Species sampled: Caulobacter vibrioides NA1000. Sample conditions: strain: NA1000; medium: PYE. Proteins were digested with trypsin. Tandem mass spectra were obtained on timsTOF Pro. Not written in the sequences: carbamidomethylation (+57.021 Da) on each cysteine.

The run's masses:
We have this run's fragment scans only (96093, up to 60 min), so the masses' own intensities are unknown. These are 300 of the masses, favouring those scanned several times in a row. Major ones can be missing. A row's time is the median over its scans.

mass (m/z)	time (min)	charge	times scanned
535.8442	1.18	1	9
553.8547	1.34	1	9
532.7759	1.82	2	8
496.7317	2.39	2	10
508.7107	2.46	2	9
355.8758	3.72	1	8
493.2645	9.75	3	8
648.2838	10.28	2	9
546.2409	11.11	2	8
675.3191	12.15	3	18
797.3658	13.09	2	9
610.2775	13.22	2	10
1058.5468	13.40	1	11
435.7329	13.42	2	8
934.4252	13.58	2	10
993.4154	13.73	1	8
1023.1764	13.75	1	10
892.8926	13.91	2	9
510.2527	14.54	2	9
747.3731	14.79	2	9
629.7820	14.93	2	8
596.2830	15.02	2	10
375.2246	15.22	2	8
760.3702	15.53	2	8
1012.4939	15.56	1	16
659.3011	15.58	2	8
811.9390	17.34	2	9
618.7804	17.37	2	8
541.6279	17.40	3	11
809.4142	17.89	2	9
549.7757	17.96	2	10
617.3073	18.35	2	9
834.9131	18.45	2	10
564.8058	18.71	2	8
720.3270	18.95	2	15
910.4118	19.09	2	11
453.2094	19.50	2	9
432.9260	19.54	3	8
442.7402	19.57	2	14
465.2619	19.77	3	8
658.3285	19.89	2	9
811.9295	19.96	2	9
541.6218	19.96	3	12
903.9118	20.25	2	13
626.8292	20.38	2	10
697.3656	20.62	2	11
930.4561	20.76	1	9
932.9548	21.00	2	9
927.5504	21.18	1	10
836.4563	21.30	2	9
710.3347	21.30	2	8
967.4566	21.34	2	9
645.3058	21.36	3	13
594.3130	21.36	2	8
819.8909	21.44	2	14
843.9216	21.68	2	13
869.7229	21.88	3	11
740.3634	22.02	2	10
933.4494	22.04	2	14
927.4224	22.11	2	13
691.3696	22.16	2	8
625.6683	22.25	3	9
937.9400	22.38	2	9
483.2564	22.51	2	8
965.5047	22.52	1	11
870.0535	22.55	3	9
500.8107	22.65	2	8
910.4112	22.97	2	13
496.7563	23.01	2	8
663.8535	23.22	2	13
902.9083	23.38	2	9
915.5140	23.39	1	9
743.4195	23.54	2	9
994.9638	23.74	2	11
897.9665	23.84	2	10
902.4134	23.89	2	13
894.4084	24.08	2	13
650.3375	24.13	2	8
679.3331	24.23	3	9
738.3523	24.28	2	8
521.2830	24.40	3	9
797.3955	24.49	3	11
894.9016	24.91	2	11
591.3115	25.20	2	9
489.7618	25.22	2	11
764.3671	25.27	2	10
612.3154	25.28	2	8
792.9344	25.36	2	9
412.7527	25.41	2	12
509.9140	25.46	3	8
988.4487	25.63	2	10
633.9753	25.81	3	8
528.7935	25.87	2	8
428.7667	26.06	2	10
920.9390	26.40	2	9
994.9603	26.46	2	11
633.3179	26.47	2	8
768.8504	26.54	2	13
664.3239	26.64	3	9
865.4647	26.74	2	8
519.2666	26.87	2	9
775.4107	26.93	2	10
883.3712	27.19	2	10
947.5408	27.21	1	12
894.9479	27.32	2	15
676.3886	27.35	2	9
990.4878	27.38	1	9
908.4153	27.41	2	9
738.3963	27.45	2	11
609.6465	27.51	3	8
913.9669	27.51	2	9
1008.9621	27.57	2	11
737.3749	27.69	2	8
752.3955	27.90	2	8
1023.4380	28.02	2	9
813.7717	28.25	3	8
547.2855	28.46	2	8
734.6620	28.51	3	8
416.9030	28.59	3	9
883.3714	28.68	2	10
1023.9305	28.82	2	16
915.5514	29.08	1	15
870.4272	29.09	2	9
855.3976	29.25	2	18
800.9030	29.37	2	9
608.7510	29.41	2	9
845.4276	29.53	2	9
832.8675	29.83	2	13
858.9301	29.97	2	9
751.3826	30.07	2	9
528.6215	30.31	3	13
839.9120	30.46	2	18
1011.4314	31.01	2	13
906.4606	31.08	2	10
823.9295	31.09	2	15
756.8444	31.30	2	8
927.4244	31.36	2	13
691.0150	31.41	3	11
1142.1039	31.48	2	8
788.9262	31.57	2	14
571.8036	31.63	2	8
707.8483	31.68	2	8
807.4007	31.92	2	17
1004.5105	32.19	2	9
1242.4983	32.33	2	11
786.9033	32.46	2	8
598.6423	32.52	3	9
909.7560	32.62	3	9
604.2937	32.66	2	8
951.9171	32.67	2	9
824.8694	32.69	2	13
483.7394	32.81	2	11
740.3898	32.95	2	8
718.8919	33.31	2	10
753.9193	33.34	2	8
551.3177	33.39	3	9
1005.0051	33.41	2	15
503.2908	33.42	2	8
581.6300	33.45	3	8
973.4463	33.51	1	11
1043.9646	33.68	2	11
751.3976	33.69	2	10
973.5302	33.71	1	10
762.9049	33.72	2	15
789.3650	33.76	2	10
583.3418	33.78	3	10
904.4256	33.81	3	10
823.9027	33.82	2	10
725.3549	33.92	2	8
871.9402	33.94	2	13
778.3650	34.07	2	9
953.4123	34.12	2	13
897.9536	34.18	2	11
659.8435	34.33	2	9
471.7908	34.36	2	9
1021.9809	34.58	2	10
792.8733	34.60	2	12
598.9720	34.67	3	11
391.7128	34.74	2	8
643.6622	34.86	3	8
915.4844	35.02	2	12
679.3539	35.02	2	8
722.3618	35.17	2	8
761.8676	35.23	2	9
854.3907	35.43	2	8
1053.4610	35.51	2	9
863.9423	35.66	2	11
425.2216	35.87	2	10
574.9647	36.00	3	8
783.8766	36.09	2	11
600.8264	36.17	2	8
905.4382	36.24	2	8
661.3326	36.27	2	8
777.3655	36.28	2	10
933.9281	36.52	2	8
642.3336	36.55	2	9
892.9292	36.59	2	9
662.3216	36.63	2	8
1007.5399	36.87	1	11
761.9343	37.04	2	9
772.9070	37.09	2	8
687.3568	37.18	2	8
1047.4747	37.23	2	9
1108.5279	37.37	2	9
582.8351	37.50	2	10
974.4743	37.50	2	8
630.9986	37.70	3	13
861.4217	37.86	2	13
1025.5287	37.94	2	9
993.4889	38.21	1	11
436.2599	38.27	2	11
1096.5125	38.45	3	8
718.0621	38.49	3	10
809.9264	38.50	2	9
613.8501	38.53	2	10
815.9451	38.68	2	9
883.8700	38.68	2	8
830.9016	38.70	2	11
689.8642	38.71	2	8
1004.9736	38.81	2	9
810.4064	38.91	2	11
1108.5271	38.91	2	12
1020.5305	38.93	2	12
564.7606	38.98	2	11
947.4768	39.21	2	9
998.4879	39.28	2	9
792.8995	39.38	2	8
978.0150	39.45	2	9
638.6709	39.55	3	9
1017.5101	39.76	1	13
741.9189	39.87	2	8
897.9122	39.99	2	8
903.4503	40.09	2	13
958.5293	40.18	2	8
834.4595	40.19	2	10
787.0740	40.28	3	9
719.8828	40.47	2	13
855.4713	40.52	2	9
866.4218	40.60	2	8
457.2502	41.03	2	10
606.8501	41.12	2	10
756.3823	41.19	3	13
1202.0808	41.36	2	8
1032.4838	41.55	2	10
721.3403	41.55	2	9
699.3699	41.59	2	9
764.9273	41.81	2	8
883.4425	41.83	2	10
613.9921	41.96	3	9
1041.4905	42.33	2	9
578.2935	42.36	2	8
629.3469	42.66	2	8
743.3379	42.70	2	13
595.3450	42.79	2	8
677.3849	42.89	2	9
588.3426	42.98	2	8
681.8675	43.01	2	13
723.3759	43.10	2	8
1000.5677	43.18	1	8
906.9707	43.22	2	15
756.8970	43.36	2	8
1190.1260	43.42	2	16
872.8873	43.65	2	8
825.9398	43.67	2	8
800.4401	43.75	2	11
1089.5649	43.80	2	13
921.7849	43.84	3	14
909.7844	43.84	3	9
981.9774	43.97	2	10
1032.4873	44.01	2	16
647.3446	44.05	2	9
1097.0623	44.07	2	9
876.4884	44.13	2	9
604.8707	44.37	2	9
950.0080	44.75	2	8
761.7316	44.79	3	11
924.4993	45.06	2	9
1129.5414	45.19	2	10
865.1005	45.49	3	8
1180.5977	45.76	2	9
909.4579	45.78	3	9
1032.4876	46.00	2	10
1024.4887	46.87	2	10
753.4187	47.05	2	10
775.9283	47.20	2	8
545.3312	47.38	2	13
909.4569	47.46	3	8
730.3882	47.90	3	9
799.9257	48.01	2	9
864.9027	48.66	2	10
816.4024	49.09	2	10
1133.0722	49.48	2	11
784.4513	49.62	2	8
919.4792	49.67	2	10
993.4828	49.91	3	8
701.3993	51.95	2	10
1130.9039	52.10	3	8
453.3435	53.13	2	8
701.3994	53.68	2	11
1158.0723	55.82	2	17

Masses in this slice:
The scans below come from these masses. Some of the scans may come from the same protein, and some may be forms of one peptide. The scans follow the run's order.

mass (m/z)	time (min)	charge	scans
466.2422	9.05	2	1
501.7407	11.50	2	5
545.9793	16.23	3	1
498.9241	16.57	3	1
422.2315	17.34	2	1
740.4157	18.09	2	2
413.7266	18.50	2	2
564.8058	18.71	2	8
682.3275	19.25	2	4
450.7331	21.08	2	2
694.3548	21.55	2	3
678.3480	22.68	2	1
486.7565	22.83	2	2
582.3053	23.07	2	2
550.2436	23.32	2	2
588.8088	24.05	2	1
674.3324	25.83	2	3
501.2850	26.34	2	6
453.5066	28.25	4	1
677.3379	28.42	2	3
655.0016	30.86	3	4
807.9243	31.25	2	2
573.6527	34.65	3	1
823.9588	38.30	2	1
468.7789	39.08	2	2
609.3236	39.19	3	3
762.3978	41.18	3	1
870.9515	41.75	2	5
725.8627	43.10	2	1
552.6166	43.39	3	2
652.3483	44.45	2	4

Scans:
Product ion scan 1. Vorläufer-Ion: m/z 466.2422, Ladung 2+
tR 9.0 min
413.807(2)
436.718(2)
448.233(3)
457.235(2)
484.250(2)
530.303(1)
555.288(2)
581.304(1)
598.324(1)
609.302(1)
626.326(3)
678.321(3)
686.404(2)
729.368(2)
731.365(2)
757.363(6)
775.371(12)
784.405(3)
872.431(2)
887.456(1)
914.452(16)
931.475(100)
Proposed peptides:
1. RPTEAAMR, confident, 99%
Protein: Protein tyrosine phosphatase (CCNA_03050, A0A0H3CC46)
Fragment assignments: 448.23 y4, 678.32 y6, 775.37 y7, 484.25 b4, 555.29 b5, 626.33 b6, 757.36 b7, 609.30 b6-NH3, 729.37 a7, 457.24 precursor-H2O++, 931.48 precursor

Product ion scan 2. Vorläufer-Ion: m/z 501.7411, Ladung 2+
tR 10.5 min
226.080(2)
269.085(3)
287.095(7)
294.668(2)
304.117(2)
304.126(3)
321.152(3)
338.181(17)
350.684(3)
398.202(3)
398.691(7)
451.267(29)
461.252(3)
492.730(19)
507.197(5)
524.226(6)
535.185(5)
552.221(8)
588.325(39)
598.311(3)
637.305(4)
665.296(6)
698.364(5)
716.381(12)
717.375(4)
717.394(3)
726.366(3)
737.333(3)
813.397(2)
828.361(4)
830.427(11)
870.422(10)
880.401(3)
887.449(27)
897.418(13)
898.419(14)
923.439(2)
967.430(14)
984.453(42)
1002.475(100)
Proposed peptides:
1. DGNQHLYR, confident, 99%
Protein: Xaa-pro dipeptidyl-peptidase (CCNA_02237, A0A0H3CBJ5)
Fragment assignments: 338.18 y2, 451.27 y3, 588.33 y4, 294.67 y4++, 716.38 y5, 830.43 y6, 887.45 y7, 287.10 b3, 552.22 b5, 665.30 b6, 828.36 b7, 321.15 y2-NH3, 813.40 y6-NH3, 870.42 y7-NH3, 269.09 b3-H2O, 535.19 b5-NH3, 637.31 a6, 492.73 precursor-H2O++, 1002.48 precursor

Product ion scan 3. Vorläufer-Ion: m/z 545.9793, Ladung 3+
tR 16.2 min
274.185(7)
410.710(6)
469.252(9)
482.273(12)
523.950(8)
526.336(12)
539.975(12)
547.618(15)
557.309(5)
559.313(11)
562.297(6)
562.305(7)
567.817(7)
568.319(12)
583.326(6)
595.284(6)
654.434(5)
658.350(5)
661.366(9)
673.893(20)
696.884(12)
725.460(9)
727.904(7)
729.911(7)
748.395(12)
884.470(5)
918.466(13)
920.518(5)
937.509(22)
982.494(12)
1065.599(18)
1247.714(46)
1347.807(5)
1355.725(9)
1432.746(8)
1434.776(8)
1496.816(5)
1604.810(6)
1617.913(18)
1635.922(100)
Proposed peptides:
1. RLYEVSYAKPGKPK, confident, 99%
Protein: Xaa-pro dipeptidyl-peptidase (CCNA_02237, A0A0H3CBJ5)
Fragment assignments: 526.34 y5, 654.43 y6, 725.46 y7, 562.30 b4, 661.37 b5, 748.40 b6, 982.49 b8, 696.88 b12++, 539.98 precursor-H2O+++, 1635.92 precursor

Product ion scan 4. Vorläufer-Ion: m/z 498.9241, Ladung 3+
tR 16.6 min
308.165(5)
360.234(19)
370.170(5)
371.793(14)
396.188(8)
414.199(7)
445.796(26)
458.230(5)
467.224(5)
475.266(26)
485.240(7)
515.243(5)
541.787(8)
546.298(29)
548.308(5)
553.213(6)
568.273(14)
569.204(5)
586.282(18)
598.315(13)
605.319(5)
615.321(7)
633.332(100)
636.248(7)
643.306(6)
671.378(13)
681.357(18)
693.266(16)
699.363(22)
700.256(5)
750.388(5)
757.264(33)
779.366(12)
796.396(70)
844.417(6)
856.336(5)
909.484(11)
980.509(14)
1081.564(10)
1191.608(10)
Proposed peptides:
1. TPSQTALYSADGKR, confident, 99%
Protein: Xaa-pro dipeptidyl-peptidase (CCNA_02237, A0A0H3CBJ5)
Fragment assignments: 360.23 y3, 475.27 y4, 546.30 y5, 633.33 y6, 796.40 y7, 909.48 y8, 980.51 y9, 1081.56 y10, 605.32 y11++, 414.20 b4, 515.24 b5, 586.28 b6, 699.36 b7, 458.23 y4-NH3, 615.32 y6-H2O, 308.17 y6-H2O++, 779.37 y7-NH3, 1191.61 y11-H2O, 396.19 b4-H2O, 568.27 b6-H2O, 681.36 b7-H2O, 844.42 b8-H2O, 598.32 internal PSQTAL

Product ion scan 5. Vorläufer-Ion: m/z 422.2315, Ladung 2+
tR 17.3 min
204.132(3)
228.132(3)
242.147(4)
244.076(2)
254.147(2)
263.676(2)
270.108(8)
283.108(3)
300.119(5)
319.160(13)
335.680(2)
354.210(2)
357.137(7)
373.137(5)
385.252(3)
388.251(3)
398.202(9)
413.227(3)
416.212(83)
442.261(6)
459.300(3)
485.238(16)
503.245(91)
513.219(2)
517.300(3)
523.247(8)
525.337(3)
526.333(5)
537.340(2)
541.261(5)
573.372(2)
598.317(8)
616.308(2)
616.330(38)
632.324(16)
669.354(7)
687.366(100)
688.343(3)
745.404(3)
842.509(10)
Proposed peptides:
1. GVALSPDGK, confident, 99%
Protein: Xaa-pro dipeptidyl-peptidase (CCNA_02237, A0A0H3CBJ5)
Fragment assignments: 204.13 y2, 319.16 y3, 416.21 y4, 503.25 y5, 616.33 y6, 687.37 y7, 228.13 b3, 398.20 y4-H2O, 485.24 y5-H2O, 598.32 y6-H2O, 669.35 y7-H2O, 413.23 precursor-H2O++, 270.11 internal PDG, 300.12 internal SPD, 357.14 internal SPDG

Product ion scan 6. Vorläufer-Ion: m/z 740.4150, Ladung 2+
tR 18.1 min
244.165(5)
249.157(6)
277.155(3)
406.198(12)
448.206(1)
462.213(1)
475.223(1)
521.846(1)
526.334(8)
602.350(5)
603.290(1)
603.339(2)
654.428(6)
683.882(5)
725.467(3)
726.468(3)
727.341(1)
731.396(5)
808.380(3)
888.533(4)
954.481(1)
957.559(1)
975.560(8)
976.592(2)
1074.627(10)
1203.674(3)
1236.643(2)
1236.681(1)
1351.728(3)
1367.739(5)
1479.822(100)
Compared with scan 3, this peptide measures about 156.10 Da lighter. Shared peaks include scan 3's y5, y6 and y7. Shifted by that mass: that scan's b4 to 406.20 (b3 here).
Proposed peptides:
1. LYEVSYAKPGKPK, confident, 99%
Protein: Xaa-pro dipeptidyl-peptidase (CCNA_02237, A0A0H3CBJ5)
Fragment assignments: 244.17 y2, 526.33 y5, 654.43 y6, 725.47 y7, 888.53 y8, 975.56 y9, 1074.63 y10, 1203.67 y11, 602.35 y11++, 683.88 y12++, 277.16 b2, 406.20 b3, 954.48 b8, 1236.68 b11, 957.56 y9-H2O, 808.38 b7-H2O, 249.16 a2, 731.40 precursor-H2O++, 1479.82 precursor

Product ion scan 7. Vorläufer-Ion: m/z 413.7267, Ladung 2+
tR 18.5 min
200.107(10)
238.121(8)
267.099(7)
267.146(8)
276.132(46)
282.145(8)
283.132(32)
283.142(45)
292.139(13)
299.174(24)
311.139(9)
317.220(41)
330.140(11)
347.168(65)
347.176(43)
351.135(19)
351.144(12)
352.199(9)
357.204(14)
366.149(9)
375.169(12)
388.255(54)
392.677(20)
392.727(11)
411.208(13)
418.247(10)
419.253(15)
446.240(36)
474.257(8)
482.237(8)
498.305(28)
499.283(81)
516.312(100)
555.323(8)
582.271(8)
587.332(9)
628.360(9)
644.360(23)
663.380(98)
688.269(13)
Proposed peptides:
1. YFQAVAK, confident, 98%
Protein: Protein tyrosine phosphatase (CCNA_03050, A0A0H3CC46)
Fragment assignments: 317.22 y3, 388.26 y4, 516.31 y5, 663.38 y6, 311.14 b2, 499.28 y5-NH3, 283.14 a2, 276.13 internal FQ, 446.24 internal FQAV

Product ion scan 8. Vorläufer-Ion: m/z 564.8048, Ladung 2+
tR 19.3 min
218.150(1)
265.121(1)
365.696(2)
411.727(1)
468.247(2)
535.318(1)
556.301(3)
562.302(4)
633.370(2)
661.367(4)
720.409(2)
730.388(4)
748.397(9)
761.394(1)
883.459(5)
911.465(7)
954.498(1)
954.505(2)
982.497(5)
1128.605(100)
Against scan 3, this peptide measures about 507.32 Da lighter. The peaks in common include that scan's b4, b5, b6 and b8.
Proposed peptides:
1. RLYEVSYAK, confident, 99%
Protein: Xaa-pro dipeptidyl-peptidase (CCNA_02237, A0A0H3CBJ5)
Fragment assignments: 218.15 y2, 468.25 y4, 562.30 b4, 661.37 b5, 748.40 b6, 911.47 b7, 982.50 b8, 954.50 y8-H2O, 730.39 b6-H2O, 365.70 b6-H2O++, 633.37 a5, 720.41 a6, 954.51 a8, 556.30 precursor-NH3++, 1128.61 precursor

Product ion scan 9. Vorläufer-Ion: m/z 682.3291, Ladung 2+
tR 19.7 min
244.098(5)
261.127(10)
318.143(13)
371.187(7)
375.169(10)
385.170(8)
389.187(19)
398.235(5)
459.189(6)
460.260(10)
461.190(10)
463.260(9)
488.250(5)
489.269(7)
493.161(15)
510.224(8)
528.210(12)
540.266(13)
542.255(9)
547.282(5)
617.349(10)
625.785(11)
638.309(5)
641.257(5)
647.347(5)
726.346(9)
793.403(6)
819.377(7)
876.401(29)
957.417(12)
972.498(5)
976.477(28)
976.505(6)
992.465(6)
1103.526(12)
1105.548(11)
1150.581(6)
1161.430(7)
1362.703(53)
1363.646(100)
Proposed peptides:
1. LM(ox)GAVGGDDSGAGLK, confident, 99%
Protein: Ribokinase (rbsK, A0A0H3C8D6)
Fragment assignments: 647.35 y7, 819.38 y9, 876.40 y10, 1103.53 y13, 625.79 y14++, 261.13 b2, 318.14 b3, 389.19 b4, 488.25 b5, 460.26 a5, 1363.65 precursor, 375.17 internal M(ox)GAV

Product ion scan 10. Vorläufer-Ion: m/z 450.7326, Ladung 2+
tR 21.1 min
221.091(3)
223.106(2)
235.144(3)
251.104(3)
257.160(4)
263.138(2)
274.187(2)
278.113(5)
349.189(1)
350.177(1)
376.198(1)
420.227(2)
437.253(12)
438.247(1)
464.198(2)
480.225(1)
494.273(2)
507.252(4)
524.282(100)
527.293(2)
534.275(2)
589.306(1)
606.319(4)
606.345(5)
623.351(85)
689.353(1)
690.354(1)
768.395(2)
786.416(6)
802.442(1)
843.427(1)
Proposed peptides:
1. GGYVSYVR, confident, 99%
Protein: Xaa-pro dipeptidyl-peptidase (CCNA_02237, A0A0H3CBJ5)
Fragment assignments: 274.19 y2, 437.25 y3, 524.28 y4, 623.35 y5, 786.42 y6, 843.43 y7, 278.11 b3, 257.16 y2-NH3, 420.23 y3-NH3, 507.25 y4-NH3, 606.32 y5-NH3, 768.40 y6-H2O, 221.09 internal GY, 223.11 internal SY-CO, 235.14 internal YV-CO, 251.10 internal SY, 263.14 internal YV

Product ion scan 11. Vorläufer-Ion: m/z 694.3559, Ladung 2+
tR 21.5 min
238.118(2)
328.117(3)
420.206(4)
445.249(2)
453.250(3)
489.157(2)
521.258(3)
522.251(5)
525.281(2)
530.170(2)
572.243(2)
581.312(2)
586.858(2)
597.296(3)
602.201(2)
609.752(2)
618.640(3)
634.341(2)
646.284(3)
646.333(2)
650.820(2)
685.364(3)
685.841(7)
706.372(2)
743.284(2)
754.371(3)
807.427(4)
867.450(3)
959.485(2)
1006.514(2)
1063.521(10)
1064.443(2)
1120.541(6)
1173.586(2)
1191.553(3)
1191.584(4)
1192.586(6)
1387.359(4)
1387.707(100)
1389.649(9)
Proposed peptides:
1. PVAGGAETALTTDGK, confident, 99%
Protein: Xaa-pro dipeptidyl-peptidase (CCNA_02237, A0A0H3CBJ5)
Fragment assignments: 420.21 y4, 521.26 y5, 634.34 y6, 1006.51 y10, 1063.52 y11, 1120.54 y12, 1191.58 y13, 453.25 b6, 754.37 b9, 867.45 b10, 1173.59 y13-H2O, 685.36 precursor-H2O++, 685.84 precursor-NH3++, 1387.71 precursor, 1192.59 y13 isotope

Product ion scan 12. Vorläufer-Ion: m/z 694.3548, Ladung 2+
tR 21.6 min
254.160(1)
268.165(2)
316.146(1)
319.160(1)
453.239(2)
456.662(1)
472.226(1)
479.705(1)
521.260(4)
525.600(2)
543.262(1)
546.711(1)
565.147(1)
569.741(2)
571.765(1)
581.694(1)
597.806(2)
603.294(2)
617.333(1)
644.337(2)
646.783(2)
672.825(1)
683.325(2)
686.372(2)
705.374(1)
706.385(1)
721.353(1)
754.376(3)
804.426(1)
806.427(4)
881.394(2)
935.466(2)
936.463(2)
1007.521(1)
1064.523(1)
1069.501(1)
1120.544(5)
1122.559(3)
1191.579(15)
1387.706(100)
The same precursor as scan 11 and at about the same time. Recurring here: that scan's b6, b9, y5, y12 and y13.
Proposed peptides:
1. PVAGGAETALTTDGK, confident, 99%
Protein: Xaa-pro dipeptidyl-peptidase (CCNA_02237, A0A0H3CBJ5)
Fragment assignments: 319.16 y3, 521.26 y5, 705.37 y7, 806.43 y8, 935.47 y9, 1120.54 y12, 1191.58 y13, 268.17 b3, 453.24 b6, 683.33 b8, 754.38 b9, 1387.71 precursor, 936.46 y9 isotope

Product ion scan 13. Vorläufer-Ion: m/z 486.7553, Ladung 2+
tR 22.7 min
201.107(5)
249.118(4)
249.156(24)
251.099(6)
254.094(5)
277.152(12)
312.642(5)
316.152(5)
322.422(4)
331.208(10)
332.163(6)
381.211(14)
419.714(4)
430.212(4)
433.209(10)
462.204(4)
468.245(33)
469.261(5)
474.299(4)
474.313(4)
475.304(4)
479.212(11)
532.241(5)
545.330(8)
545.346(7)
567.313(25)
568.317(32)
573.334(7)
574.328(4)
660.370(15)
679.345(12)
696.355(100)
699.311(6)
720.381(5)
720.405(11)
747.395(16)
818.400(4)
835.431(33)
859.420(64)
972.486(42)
Compared with scan 6, the neutral mass is about 507.32 Da lighter. Shared peaks include that scan's b2. Moved by the same mass, divided by the ion's charge: that scan's y8 to 381.21 (y3 here), y9 to 468.25 (y4 here), y10 to 567.31 (y5 here), y11 to 696.36 (y6 here), y12++ to 430.21 (y7++ here).
Proposed peptides:
1. LYEVSYAK, confident, 99%
Protein: Xaa-pro dipeptidyl-peptidase (CCNA_02237, A0A0H3CBJ5)
Fragment assignments: 381.21 y3, 468.25 y4, 567.31 y5, 696.36 y6, 859.42 y7, 430.21 y7++, 277.15 b2, 249.16 a2, 316.15 internal EVS, 479.21 internal YEVS

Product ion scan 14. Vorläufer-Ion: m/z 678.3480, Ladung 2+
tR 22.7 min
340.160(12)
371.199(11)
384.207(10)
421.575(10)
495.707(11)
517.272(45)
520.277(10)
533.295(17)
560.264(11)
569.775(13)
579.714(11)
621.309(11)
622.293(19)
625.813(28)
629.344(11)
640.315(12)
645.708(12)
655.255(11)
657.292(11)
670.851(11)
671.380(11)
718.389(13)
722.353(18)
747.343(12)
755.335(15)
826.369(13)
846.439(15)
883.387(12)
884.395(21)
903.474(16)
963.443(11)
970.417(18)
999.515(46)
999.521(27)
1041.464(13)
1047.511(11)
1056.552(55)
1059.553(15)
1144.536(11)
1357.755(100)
Proposed peptides:
1. ADIGPGGATVVNQ(deam)R, doubtful, 35%
2. ADIGPGGATVVN(deam)QR, doubtful, 20%
The doubt is over which residue is modified.
Protein: Xaa-pro dipeptidyl-peptidase (CCNA_02237, A0A0H3CBJ5), if the peptide is right
Fragment assignments (top candidate): 517.27 y4, 999.52 y10, 1056.55 y11, 621.31 b8-H2O, 722.35 b9-H2O

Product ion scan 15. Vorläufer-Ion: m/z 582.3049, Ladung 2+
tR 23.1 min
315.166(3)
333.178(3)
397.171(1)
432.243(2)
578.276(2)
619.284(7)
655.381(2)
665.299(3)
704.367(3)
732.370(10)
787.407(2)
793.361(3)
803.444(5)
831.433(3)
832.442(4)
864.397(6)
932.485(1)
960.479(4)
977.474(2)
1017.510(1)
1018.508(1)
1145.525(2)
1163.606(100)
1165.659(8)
Proposed peptides:
1. RDEAFLVEGK, confident, 99%
Protein: Ribokinase (rbsK, A0A0H3C8D6)
Fragment assignments: 333.18 y3, 432.24 y4, 619.28 b5, 732.37 b6, 831.43 b7, 960.48 b8, 1017.51 b9, 315.17 y3-H2O, 803.44 a7, 932.49 a8, 1163.61 precursor, 1018.51 b9 isotope
Apparently also in the isolation window: WLAQSGVCSR (2+, m/z 582.28): 578.28 y5, 665.30 y6, 793.36 y7, 864.40 y8

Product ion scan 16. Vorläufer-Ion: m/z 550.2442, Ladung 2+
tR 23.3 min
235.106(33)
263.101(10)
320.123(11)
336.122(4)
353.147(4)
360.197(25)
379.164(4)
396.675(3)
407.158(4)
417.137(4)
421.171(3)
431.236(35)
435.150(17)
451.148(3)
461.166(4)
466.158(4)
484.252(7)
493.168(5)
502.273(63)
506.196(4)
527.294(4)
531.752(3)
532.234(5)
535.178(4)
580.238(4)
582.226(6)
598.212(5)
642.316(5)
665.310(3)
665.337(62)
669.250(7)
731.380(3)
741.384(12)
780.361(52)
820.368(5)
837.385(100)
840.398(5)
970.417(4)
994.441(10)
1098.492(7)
Proposed peptides:
1. DFGDYAAGAGR, confident, 99%
Protein: Protein tyrosine phosphatase (CCNA_03050, A0A0H3CC46)
Fragment assignments: 360.20 y4, 431.24 y5, 502.27 y6, 665.34 y7, 780.36 y8, 837.39 y9, 263.10 b2, 320.12 b3, 435.15 b4, 598.21 b5, 669.25 b6, 417.14 b4-H2O, 235.11 a2, 407.16 a4, 421.17 internal DYAA

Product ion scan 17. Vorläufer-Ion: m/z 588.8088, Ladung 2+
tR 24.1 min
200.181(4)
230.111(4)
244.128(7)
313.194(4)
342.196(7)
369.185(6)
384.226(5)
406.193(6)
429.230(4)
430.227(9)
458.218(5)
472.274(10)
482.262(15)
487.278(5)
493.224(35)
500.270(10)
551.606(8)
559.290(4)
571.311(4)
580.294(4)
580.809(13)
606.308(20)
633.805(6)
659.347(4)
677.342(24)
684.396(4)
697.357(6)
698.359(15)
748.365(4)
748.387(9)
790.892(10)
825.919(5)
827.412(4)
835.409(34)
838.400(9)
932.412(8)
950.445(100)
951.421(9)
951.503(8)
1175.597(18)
Proposed peptides:
1. LIDSAALSSGDK, confident, 99%
Protein: Xaa-pro dipeptidyl-peptidase (CCNA_02237, A0A0H3CBJ5)
Fragment assignments: 406.19 y4, 493.22 y5, 606.31 y6, 677.34 y7, 748.39 y8, 835.41 y9, 950.45 y10, 342.20 b3, 429.23 b4, 500.27 b5, 571.31 b6, 684.40 b7, 244.13 y2-H2O, 659.35 y7-H2O, 482.26 b5-H2O, 472.27 a5, 580.29 precursor-NH3++, 230.11 internal SAA

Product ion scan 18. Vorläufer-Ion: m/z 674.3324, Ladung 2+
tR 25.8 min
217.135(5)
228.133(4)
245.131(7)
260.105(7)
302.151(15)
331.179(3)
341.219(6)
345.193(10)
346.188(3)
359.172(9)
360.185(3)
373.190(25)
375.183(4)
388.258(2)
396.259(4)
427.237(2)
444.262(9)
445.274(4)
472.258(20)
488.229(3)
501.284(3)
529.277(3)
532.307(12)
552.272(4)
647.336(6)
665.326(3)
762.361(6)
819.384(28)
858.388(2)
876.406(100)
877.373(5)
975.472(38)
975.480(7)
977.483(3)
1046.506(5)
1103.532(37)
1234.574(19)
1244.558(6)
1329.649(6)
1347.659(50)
Compared with scan 9, the neutral mass is about 15.99 Da lighter. The peaks in common include scan 9's y7, y9, y10 and y13. Moved by the same mass: that scan's b2 to 245.13, b3 to 302.15, b4 to 373.19, b5 to 472.26.
Proposed peptides:
1. LMGAVGGDDSGAGLK, confident, 99%
Protein: Ribokinase (rbsK, A0A0H3C8D6)
Fragment assignments: 388.26 y4, 445.27 y5, 532.31 y6, 647.34 y7, 762.36 y8, 819.38 y9, 876.41 y10, 975.47 y11, 1046.51 y12, 1103.53 y13, 552.27 y13++, 1234.57 y14, 245.13 b2, 302.15 b3, 373.19 b4, 472.26 b5, 529.28 b6, 858.39 y10-H2O, 217.14 a2, 345.19 a4, 444.26 a5, 501.28 a6, 665.33 precursor-H2O++, 1347.66 precursor, 228.13 internal GAV, 260.11 internal MGA, 359.17 internal MGAV

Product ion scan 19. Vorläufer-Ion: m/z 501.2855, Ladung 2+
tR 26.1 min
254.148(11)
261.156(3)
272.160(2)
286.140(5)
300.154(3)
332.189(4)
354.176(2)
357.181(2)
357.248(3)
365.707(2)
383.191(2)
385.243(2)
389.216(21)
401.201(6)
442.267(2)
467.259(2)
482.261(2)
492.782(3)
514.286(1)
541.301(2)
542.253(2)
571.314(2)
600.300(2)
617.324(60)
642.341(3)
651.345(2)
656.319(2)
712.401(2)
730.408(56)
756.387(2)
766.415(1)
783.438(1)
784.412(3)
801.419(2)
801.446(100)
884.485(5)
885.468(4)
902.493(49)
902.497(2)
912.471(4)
Proposed peptides:
1. VTALDLGANK, confident, 99%
Protein: Xaa-pro dipeptidyl-peptidase (CCNA_02237, A0A0H3CBJ5)
Fragment assignments: 261.16 y2, 332.19 y3, 389.22 y4, 617.32 y6, 730.41 y7, 365.71 y7++, 801.45 y8, 902.49 y9, 272.16 b3, 385.24 b4, 600.30 y6-NH3, 712.40 y7-H2O, 783.44 y8-H2O, 784.41 y8-NH3, 884.49 y9-H2O, 885.47 y9-NH3, 254.15 b3-H2O, 482.26 b5-H2O, 357.25 a4, 286.14 internal DLG, 300.15 internal ALD, 401.20 internal TALD

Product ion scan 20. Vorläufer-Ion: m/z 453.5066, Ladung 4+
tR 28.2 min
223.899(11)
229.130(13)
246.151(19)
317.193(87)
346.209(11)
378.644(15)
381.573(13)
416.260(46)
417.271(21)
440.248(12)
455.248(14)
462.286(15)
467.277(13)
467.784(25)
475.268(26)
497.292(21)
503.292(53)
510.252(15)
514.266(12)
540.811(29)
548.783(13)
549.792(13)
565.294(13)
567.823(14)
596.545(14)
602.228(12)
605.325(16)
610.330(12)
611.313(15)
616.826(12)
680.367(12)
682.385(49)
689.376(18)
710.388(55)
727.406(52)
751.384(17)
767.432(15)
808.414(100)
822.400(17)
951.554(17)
Proposed peptides:
1. LDREPVKLEEVSVAAR, confident, 99%
Protein: Ribokinase (rbsK, A0A0H3C8D6)
Fragment assignments: 317.19 y3, 416.26 y4, 503.29 y5, 514.27 b4, 611.31 b5, 710.39 b6, 951.55 b8, 540.81 b9++, 605.33 b10++, 229.13 y2-NH3, 467.28 b8-H2O++, 689.38 b12-H2O++, 682.39 a6

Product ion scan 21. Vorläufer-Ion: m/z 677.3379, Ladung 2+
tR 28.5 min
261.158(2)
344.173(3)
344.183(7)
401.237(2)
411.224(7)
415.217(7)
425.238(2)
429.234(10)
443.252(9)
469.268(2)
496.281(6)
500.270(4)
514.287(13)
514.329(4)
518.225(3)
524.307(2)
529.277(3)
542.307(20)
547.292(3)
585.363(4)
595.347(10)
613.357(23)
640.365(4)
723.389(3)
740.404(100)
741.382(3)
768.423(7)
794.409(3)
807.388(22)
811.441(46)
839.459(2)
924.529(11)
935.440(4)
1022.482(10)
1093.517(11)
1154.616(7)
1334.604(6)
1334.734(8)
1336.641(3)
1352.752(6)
Proposed peptides:
1. FLASQPYVDADK, fairly confident, 90%
Protein: Xaa-pro dipeptidyl-peptidase (CCNA_02237, A0A0H3CBJ5)
Fragment assignments: 935.44 y8, 1022.48 y9, 1093.52 y10, 261.16 b2, 547.29 b5, 807.39 b7, 529.28 b5-H2O

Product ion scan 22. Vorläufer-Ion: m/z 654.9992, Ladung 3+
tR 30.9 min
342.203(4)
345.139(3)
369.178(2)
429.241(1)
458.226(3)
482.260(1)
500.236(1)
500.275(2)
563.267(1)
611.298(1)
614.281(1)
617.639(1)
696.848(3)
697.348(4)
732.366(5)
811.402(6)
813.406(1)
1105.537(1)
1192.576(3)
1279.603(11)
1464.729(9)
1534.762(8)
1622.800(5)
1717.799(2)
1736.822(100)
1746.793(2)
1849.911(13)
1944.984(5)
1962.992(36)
Compared with scan 17, this peptide measures about 786.37 Da heavier. Shared peaks include that scan's b3 and b5. Shifted by that mass: scan 17's y4 to 1192.58 (y11 here), y5 to 1279.60 (y12 here), y8 to 1534.76 (y15 here), y10 to 1736.82 (y17 here).
Proposed peptides:
1. LIDSAALSSGDKELSEAEK, confident, 99%
Protein: Xaa-pro dipeptidyl-peptidase (CCNA_02237, A0A0H3CBJ5)
Fragment assignments: 563.27 y5, 1105.54 y10, 1192.58 y11, 1279.60 y12, 696.85 y13++, 732.37 y14++, 1534.76 y15, 811.40 y16++, 1736.82 y17, 1849.91 y18, 342.20 b3, 500.28 b5, 458.23 y4-H2O, 482.26 b5-H2O, 1962.99 precursor, 345.14 internal DSAA, 697.35 y13++ isotope

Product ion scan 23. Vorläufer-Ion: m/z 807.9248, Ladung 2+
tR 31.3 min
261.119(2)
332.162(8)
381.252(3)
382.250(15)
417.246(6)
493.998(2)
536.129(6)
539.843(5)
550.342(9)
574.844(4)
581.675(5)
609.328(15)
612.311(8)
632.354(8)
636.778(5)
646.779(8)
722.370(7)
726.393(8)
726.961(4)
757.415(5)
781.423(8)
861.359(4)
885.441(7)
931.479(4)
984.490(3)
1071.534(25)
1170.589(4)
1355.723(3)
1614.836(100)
Proposed peptides:
1. YPAIVSVYGGPHAQR, confident, 99%
Protein: Xaa-pro dipeptidyl-peptidase (CCNA_02237, A0A0H3CBJ5)
Fragment assignments: 722.37 y7, 885.44 y8, 984.49 y9, 1071.53 y10, 1170.59 y11, 726.39 y14++, 261.12 b2, 332.16 b3, 612.31 b12-H2O++, 1614.84 precursor, 381.25 internal PAIV

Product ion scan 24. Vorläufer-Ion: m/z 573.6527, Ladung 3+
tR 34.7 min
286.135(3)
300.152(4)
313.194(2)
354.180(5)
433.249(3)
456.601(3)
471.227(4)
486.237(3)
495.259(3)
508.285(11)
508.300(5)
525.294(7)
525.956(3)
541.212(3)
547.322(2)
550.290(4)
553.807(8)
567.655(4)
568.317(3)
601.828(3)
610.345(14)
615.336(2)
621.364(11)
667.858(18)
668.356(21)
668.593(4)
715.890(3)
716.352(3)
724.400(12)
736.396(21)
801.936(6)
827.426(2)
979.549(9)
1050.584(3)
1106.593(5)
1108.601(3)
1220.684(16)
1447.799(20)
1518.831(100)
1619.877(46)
Against scan 19, this peptide measures about 717.38 Da heavier. Shifted by that mass, divided by the ion's charge: that scan's y4 to 1106.59 (y10 here), y7 to 1447.80 (y13 here), y7++ to 724.40 (y13++ here), y8 to 1518.83 (y14 here), y9 to 1619.88 (y15 here).
Proposed peptides:
1. VTALDLGANKDIYVAR, confident, 99%
Protein: Xaa-pro dipeptidyl-peptidase (CCNA_02237, A0A0H3CBJ5)
Fragment assignments: 508.29 y4, 621.36 y5, 736.40 y6, 525.29 y9++, 1106.59 y10, 553.81 y10++, 610.35 y11++, 667.86 y12++, 1447.80 y13, 724.40 y13++, 1518.83 y14, 1619.88 y15, 601.83 y11-NH3++, 715.89 y13-NH3++, 801.94 y15-NH3++, 567.66 precursor-H2O+++, 668.36 y12++ isotope

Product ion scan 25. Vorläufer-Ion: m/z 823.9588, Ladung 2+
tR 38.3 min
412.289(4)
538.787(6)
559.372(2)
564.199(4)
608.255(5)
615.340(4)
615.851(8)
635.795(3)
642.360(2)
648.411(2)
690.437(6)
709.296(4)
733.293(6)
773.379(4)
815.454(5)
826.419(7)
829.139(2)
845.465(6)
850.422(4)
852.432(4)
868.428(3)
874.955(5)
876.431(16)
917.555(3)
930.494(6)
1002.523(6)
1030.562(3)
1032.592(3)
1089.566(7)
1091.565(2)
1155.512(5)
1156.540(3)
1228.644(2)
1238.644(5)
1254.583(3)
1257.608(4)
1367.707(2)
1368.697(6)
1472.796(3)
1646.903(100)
Proposed peptides:
1. KVAIFSASIDTPIER, tentative, 45%
2. KVALFSASIDTPIER, tentative, 45%
The sequence fits with Ile and with Leu.
Protein: Xaa-pro dipeptidyl-peptidase (CCNA_02237, A0A0H3CBJ5)
Fragment assignments (top candidate): 615.34 y5, 930.49 y8, 412.29 b4, 559.37 b5, 917.56 b9, 1032.59 b10, 615.85 b12++, 1472.80 b14, 826.42 y7-NH3, 815.45 precursor-NH3++

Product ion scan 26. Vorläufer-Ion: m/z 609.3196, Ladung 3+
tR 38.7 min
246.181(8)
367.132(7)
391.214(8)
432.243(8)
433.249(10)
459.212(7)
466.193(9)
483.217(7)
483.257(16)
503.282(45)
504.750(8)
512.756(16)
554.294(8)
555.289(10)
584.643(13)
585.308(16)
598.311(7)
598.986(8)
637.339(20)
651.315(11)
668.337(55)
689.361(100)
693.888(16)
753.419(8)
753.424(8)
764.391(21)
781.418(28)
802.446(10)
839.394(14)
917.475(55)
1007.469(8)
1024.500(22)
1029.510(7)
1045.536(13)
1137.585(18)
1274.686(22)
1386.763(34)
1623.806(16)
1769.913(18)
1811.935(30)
Proposed peptides:
1. GKPEAANIQDLWAADVK, confident, 99%
Protein: Xaa-pro dipeptidyl-peptidase (CCNA_02237, A0A0H3CBJ5)
Fragment assignments: 246.18 y2, 432.24 y4, 503.28 y5, 689.36 y6, 802.45 y7, 917.48 y8, 1045.54 y9, 483.26 b5, 554.29 b6, 668.34 b7, 781.42 b8, 391.21 b8++, 1024.50 b10, 512.76 b10++, 1137.59 b11, 1623.81 y15-NH3, 651.32 b7-NH3, 764.39 b8-NH3, 753.42 a8, 483.22 internal PEAAN

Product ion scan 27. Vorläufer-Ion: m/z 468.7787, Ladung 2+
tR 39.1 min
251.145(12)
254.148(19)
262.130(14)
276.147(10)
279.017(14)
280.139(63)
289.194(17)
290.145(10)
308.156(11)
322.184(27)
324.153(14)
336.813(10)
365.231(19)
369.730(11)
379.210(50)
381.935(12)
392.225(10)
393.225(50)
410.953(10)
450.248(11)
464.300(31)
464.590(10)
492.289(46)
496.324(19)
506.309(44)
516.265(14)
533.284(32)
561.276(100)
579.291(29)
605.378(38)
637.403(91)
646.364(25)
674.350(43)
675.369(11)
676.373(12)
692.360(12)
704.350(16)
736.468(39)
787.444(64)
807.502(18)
Proposed peptides:
1. EAVAAHILL, confident, 99%
Protein: Protein tyrosine phosphatase (CCNA_03050, A0A0H3CC46)
Fragment assignments: 637.40 y6, 736.47 y7, 807.50 y8, 579.29 b6, 290.15 b6++, 692.36 b7, 561.28 b6-H2O, 674.35 b7-H2O, 787.44 b8-H2O, 280.14 internal AAH, 322.18 internal AHI, 393.23 internal AAHI

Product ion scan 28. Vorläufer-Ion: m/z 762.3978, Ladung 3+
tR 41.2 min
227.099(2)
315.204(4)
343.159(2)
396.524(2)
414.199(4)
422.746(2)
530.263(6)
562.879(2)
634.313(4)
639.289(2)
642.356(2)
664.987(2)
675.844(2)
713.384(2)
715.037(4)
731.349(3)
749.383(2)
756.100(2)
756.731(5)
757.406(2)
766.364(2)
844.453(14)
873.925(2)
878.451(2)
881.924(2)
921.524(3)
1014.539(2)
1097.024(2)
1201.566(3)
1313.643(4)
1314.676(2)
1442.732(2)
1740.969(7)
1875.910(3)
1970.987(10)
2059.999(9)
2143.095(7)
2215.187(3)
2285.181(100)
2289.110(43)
Proposed peptides:
1. AADGETLHYEILKPIGFDPAK, fairly confident, 90%
Protein: Xaa-pro dipeptidyl-peptidase (CCNA_02237, A0A0H3CBJ5)
Fragment assignments: 315.20 y3, 634.31 y6, 844.45 y8, 1740.97 y15, 921.52 y16++, 1014.54 y18++, 2143.10 y19, 715.04 y19+++, 1313.64 b12, 1970.99 b18, 756.73 precursor-NH3+++, 2285.18 precursor, 530.26 internal PIGFD

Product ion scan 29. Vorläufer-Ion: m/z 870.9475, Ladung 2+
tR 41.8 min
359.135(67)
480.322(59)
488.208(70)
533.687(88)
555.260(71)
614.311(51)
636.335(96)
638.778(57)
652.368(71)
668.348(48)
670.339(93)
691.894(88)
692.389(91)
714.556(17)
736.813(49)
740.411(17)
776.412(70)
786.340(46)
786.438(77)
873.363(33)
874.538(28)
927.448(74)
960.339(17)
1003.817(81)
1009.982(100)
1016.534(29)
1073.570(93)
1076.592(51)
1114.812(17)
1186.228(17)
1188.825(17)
Proposed peptides:
1. GDWPVIGLEGVDEARK, fairly confident, 90%
Protein: Xaa-pro dipeptidyl-peptidase (CCNA_02237, A0A0H3CBJ5)
Fragment assignments: 1016.53 y9, 1073.57 y10, 691.89 y13++, 359.14 b3, 555.26 b5, 668.35 b6, 776.41 y14-NH3++, 480.32 internal PVIGL, 692.39 y13++ isotope

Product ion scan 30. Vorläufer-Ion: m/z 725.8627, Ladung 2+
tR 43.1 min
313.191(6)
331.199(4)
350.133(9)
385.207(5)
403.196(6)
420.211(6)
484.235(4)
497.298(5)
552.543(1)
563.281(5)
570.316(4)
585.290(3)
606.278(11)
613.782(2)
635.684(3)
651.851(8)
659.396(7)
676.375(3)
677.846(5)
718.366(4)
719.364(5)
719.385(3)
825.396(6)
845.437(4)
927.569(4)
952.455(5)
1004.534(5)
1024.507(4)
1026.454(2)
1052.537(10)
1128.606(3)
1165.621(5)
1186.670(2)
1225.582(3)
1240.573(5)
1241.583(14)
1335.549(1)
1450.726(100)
Proposed peptides:
1. PLTDGTFLWGSEK, fairly confident, 90%
Protein: Xaa-pro dipeptidyl-peptidase (CCNA_02237, A0A0H3CBJ5)
Fragment assignments: 420.21 y4, 606.28 y5, 719.36 y6, 1024.51 y9, 1240.57 y11, 484.24 b5, 585.29 b6, 845.44 b8

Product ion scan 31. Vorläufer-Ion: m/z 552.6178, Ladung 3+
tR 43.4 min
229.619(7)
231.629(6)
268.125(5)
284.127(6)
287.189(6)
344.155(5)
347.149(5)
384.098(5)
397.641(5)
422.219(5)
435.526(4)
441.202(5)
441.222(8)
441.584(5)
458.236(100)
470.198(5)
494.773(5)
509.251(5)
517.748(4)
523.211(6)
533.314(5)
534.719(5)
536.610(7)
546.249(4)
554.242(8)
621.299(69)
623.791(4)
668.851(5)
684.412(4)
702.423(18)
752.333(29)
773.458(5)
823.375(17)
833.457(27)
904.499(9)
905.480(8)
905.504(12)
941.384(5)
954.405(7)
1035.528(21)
Proposed peptides:
1. KAILFEMAMYPGER, fairly confident, 90%
Protein: Xaa-pro dipeptidyl-peptidase (CCNA_02237, A0A0H3CBJ5)
Fragment assignments: 458.24 y4, 229.62 y4++, 621.30 y5, 752.33 y6, 823.38 y7, 954.41 y8, 287.19 b5++, 702.42 b6, 833.46 b7, 904.50 b8, 1035.53 b9, 344.16 y3-NH3, 441.20 y4-NH3, 684.41 b6-H2O

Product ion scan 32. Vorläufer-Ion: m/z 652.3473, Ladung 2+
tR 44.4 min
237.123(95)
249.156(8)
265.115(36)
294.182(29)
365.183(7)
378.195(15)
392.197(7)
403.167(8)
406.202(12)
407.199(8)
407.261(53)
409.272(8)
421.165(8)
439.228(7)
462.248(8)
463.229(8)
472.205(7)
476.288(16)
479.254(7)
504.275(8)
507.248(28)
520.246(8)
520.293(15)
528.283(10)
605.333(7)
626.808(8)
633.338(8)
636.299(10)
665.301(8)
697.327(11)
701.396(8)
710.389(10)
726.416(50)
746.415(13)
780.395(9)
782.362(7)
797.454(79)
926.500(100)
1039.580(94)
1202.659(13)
Proposed peptides:
1. TYLEAGYVIFK, confident, 99%
Protein: Xaa-pro dipeptidyl-peptidase (CCNA_02237, A0A0H3CBJ5)
Fragment assignments: 294.18 y2, 407.26 y3, 726.42 y6, 797.45 y7, 926.50 y8, 1039.58 y9, 520.29 y9++, 1202.66 y10, 265.12 b2, 507.25 b4, 237.12 a2

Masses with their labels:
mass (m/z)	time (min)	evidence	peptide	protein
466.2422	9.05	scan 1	RPTEAAMR	Protein tyrosine phosphatase (A0A0H3CC46)
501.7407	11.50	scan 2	DGNQHLYR	Xaa-pro dipeptidyl-peptidase (A0A0H3CBJ5)
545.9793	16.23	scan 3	RLYEVSYAKPGKPK	Xaa-pro dipeptidyl-peptidase (A0A0H3CBJ5)
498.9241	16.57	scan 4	TPSQTALYSADGKR	Xaa-pro dipeptidyl-peptidase (A0A0H3CBJ5)
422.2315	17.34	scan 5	GVALSPDGK	Xaa-pro dipeptidyl-peptidase (A0A0H3CBJ5)
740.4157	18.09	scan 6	LYEVSYAKPGKPK	Xaa-pro dipeptidyl-peptidase (A0A0H3CBJ5)
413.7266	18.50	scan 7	YFQAVAK	Protein tyrosine phosphatase (A0A0H3CC46)
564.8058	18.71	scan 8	RLYEVSYAK	Xaa-pro dipeptidyl-peptidase (A0A0H3CBJ5)
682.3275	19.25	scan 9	LM(ox)GAVGGDDSGAGLK	rbsK
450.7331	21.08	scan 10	GGYVSYVR	Xaa-pro dipeptidyl-peptidase (A0A0H3CBJ5)
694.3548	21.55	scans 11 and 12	PVAGGAETALTTDGK	Xaa-pro dipeptidyl-peptidase (A0A0H3CBJ5)
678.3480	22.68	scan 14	ADIGPGGATVVNQ(deam)R (only a guess)	Xaa-pro dipeptidyl-peptidase (A0A0H3CBJ5), if the peptide is right
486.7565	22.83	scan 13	LYEVSYAK	Xaa-pro dipeptidyl-peptidase (A0A0H3CBJ5)
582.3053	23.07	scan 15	RDEAFLVEGK	rbsK
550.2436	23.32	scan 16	DFGDYAAGAGR	Protein tyrosine phosphatase (A0A0H3CC46)
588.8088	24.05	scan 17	LIDSAALSSGDK	Xaa-pro dipeptidyl-peptidase (A0A0H3CBJ5)
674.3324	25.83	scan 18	LMGAVGGDDSGAGLK	rbsK
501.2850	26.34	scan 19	VTALDLGANK	Xaa-pro dipeptidyl-peptidase (A0A0H3CBJ5)
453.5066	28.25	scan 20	LDREPVKLEEVSVAAR	rbsK
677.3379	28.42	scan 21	FLASQPYVDADK	Xaa-pro dipeptidyl-peptidase (A0A0H3CBJ5)
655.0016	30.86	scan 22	LIDSAALSSGDKELSEAEK	Xaa-pro dipeptidyl-peptidase (A0A0H3CBJ5)
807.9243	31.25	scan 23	YPAIVSVYGGPHAQR	Xaa-pro dipeptidyl-peptidase (A0A0H3CBJ5)
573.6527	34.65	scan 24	VTALDLGANKDIYVAR	Xaa-pro dipeptidyl-peptidase (A0A0H3CBJ5)
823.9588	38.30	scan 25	KVAIFSASIDTPIER (I or L uncertain)	Xaa-pro dipeptidyl-peptidase (A0A0H3CBJ5)
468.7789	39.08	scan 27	EAVAAHILL	Protein tyrosine phosphatase (A0A0H3CC46)
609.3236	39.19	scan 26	GKPEAANIQDLWAADVK	Xaa-pro dipeptidyl-peptidase (A0A0H3CBJ5)
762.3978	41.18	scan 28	AADGETLHYEILKPIGFDPAK	Xaa-pro dipeptidyl-peptidase (A0A0H3CBJ5)
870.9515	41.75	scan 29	GDWPVIGLEGVDEARK	Xaa-pro dipeptidyl-peptidase (A0A0H3CBJ5)
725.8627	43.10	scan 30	PLTDGTFLWGSEK	Xaa-pro dipeptidyl-peptidase (A0A0H3CBJ5)
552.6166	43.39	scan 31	KAILFEMAMYPGER	Xaa-pro dipeptidyl-peptidase (A0A0H3CBJ5)
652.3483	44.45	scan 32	TYLEAGYVIFK	Xaa-pro dipeptidyl-peptidase (A0A0H3CBJ5)

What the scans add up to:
- Scans 1, 7, 16 and 27: 4 peptides of Protein tyrosine phosphatase (CCNA_03050, A0A0H3CC46). These scans cover residues 15-25, 131-137, 202-209 and 249-257 of its 257 residues.
- Scans 2, 3, 4, 5, 6, 8, 10, 11, 12, 13, 17, 19, 21, 22, 23, 24, 25, 26, 28, 29, 30, 31 and 32: 22 peptides of Xaa-pro dipeptidyl-peptidase (CCNA_02237, A0A0H3CBJ5). These scans cover residues 42-50, 57-73, 80-98, 160-167, 175-189, 272-287, 341-361, 375-418, 447-460, 492-512, 514-528, 540-550, 585-596 and 697-710 of its 738 residues. Scan 14 may belong here too.
- Scans 9, 15, 18 and 20: 3 peptides of Ribokinase (rbsK, A0A0H3C8D6). These scans cover residues 56-70, 191-206 and 230-239 of its 303 residues.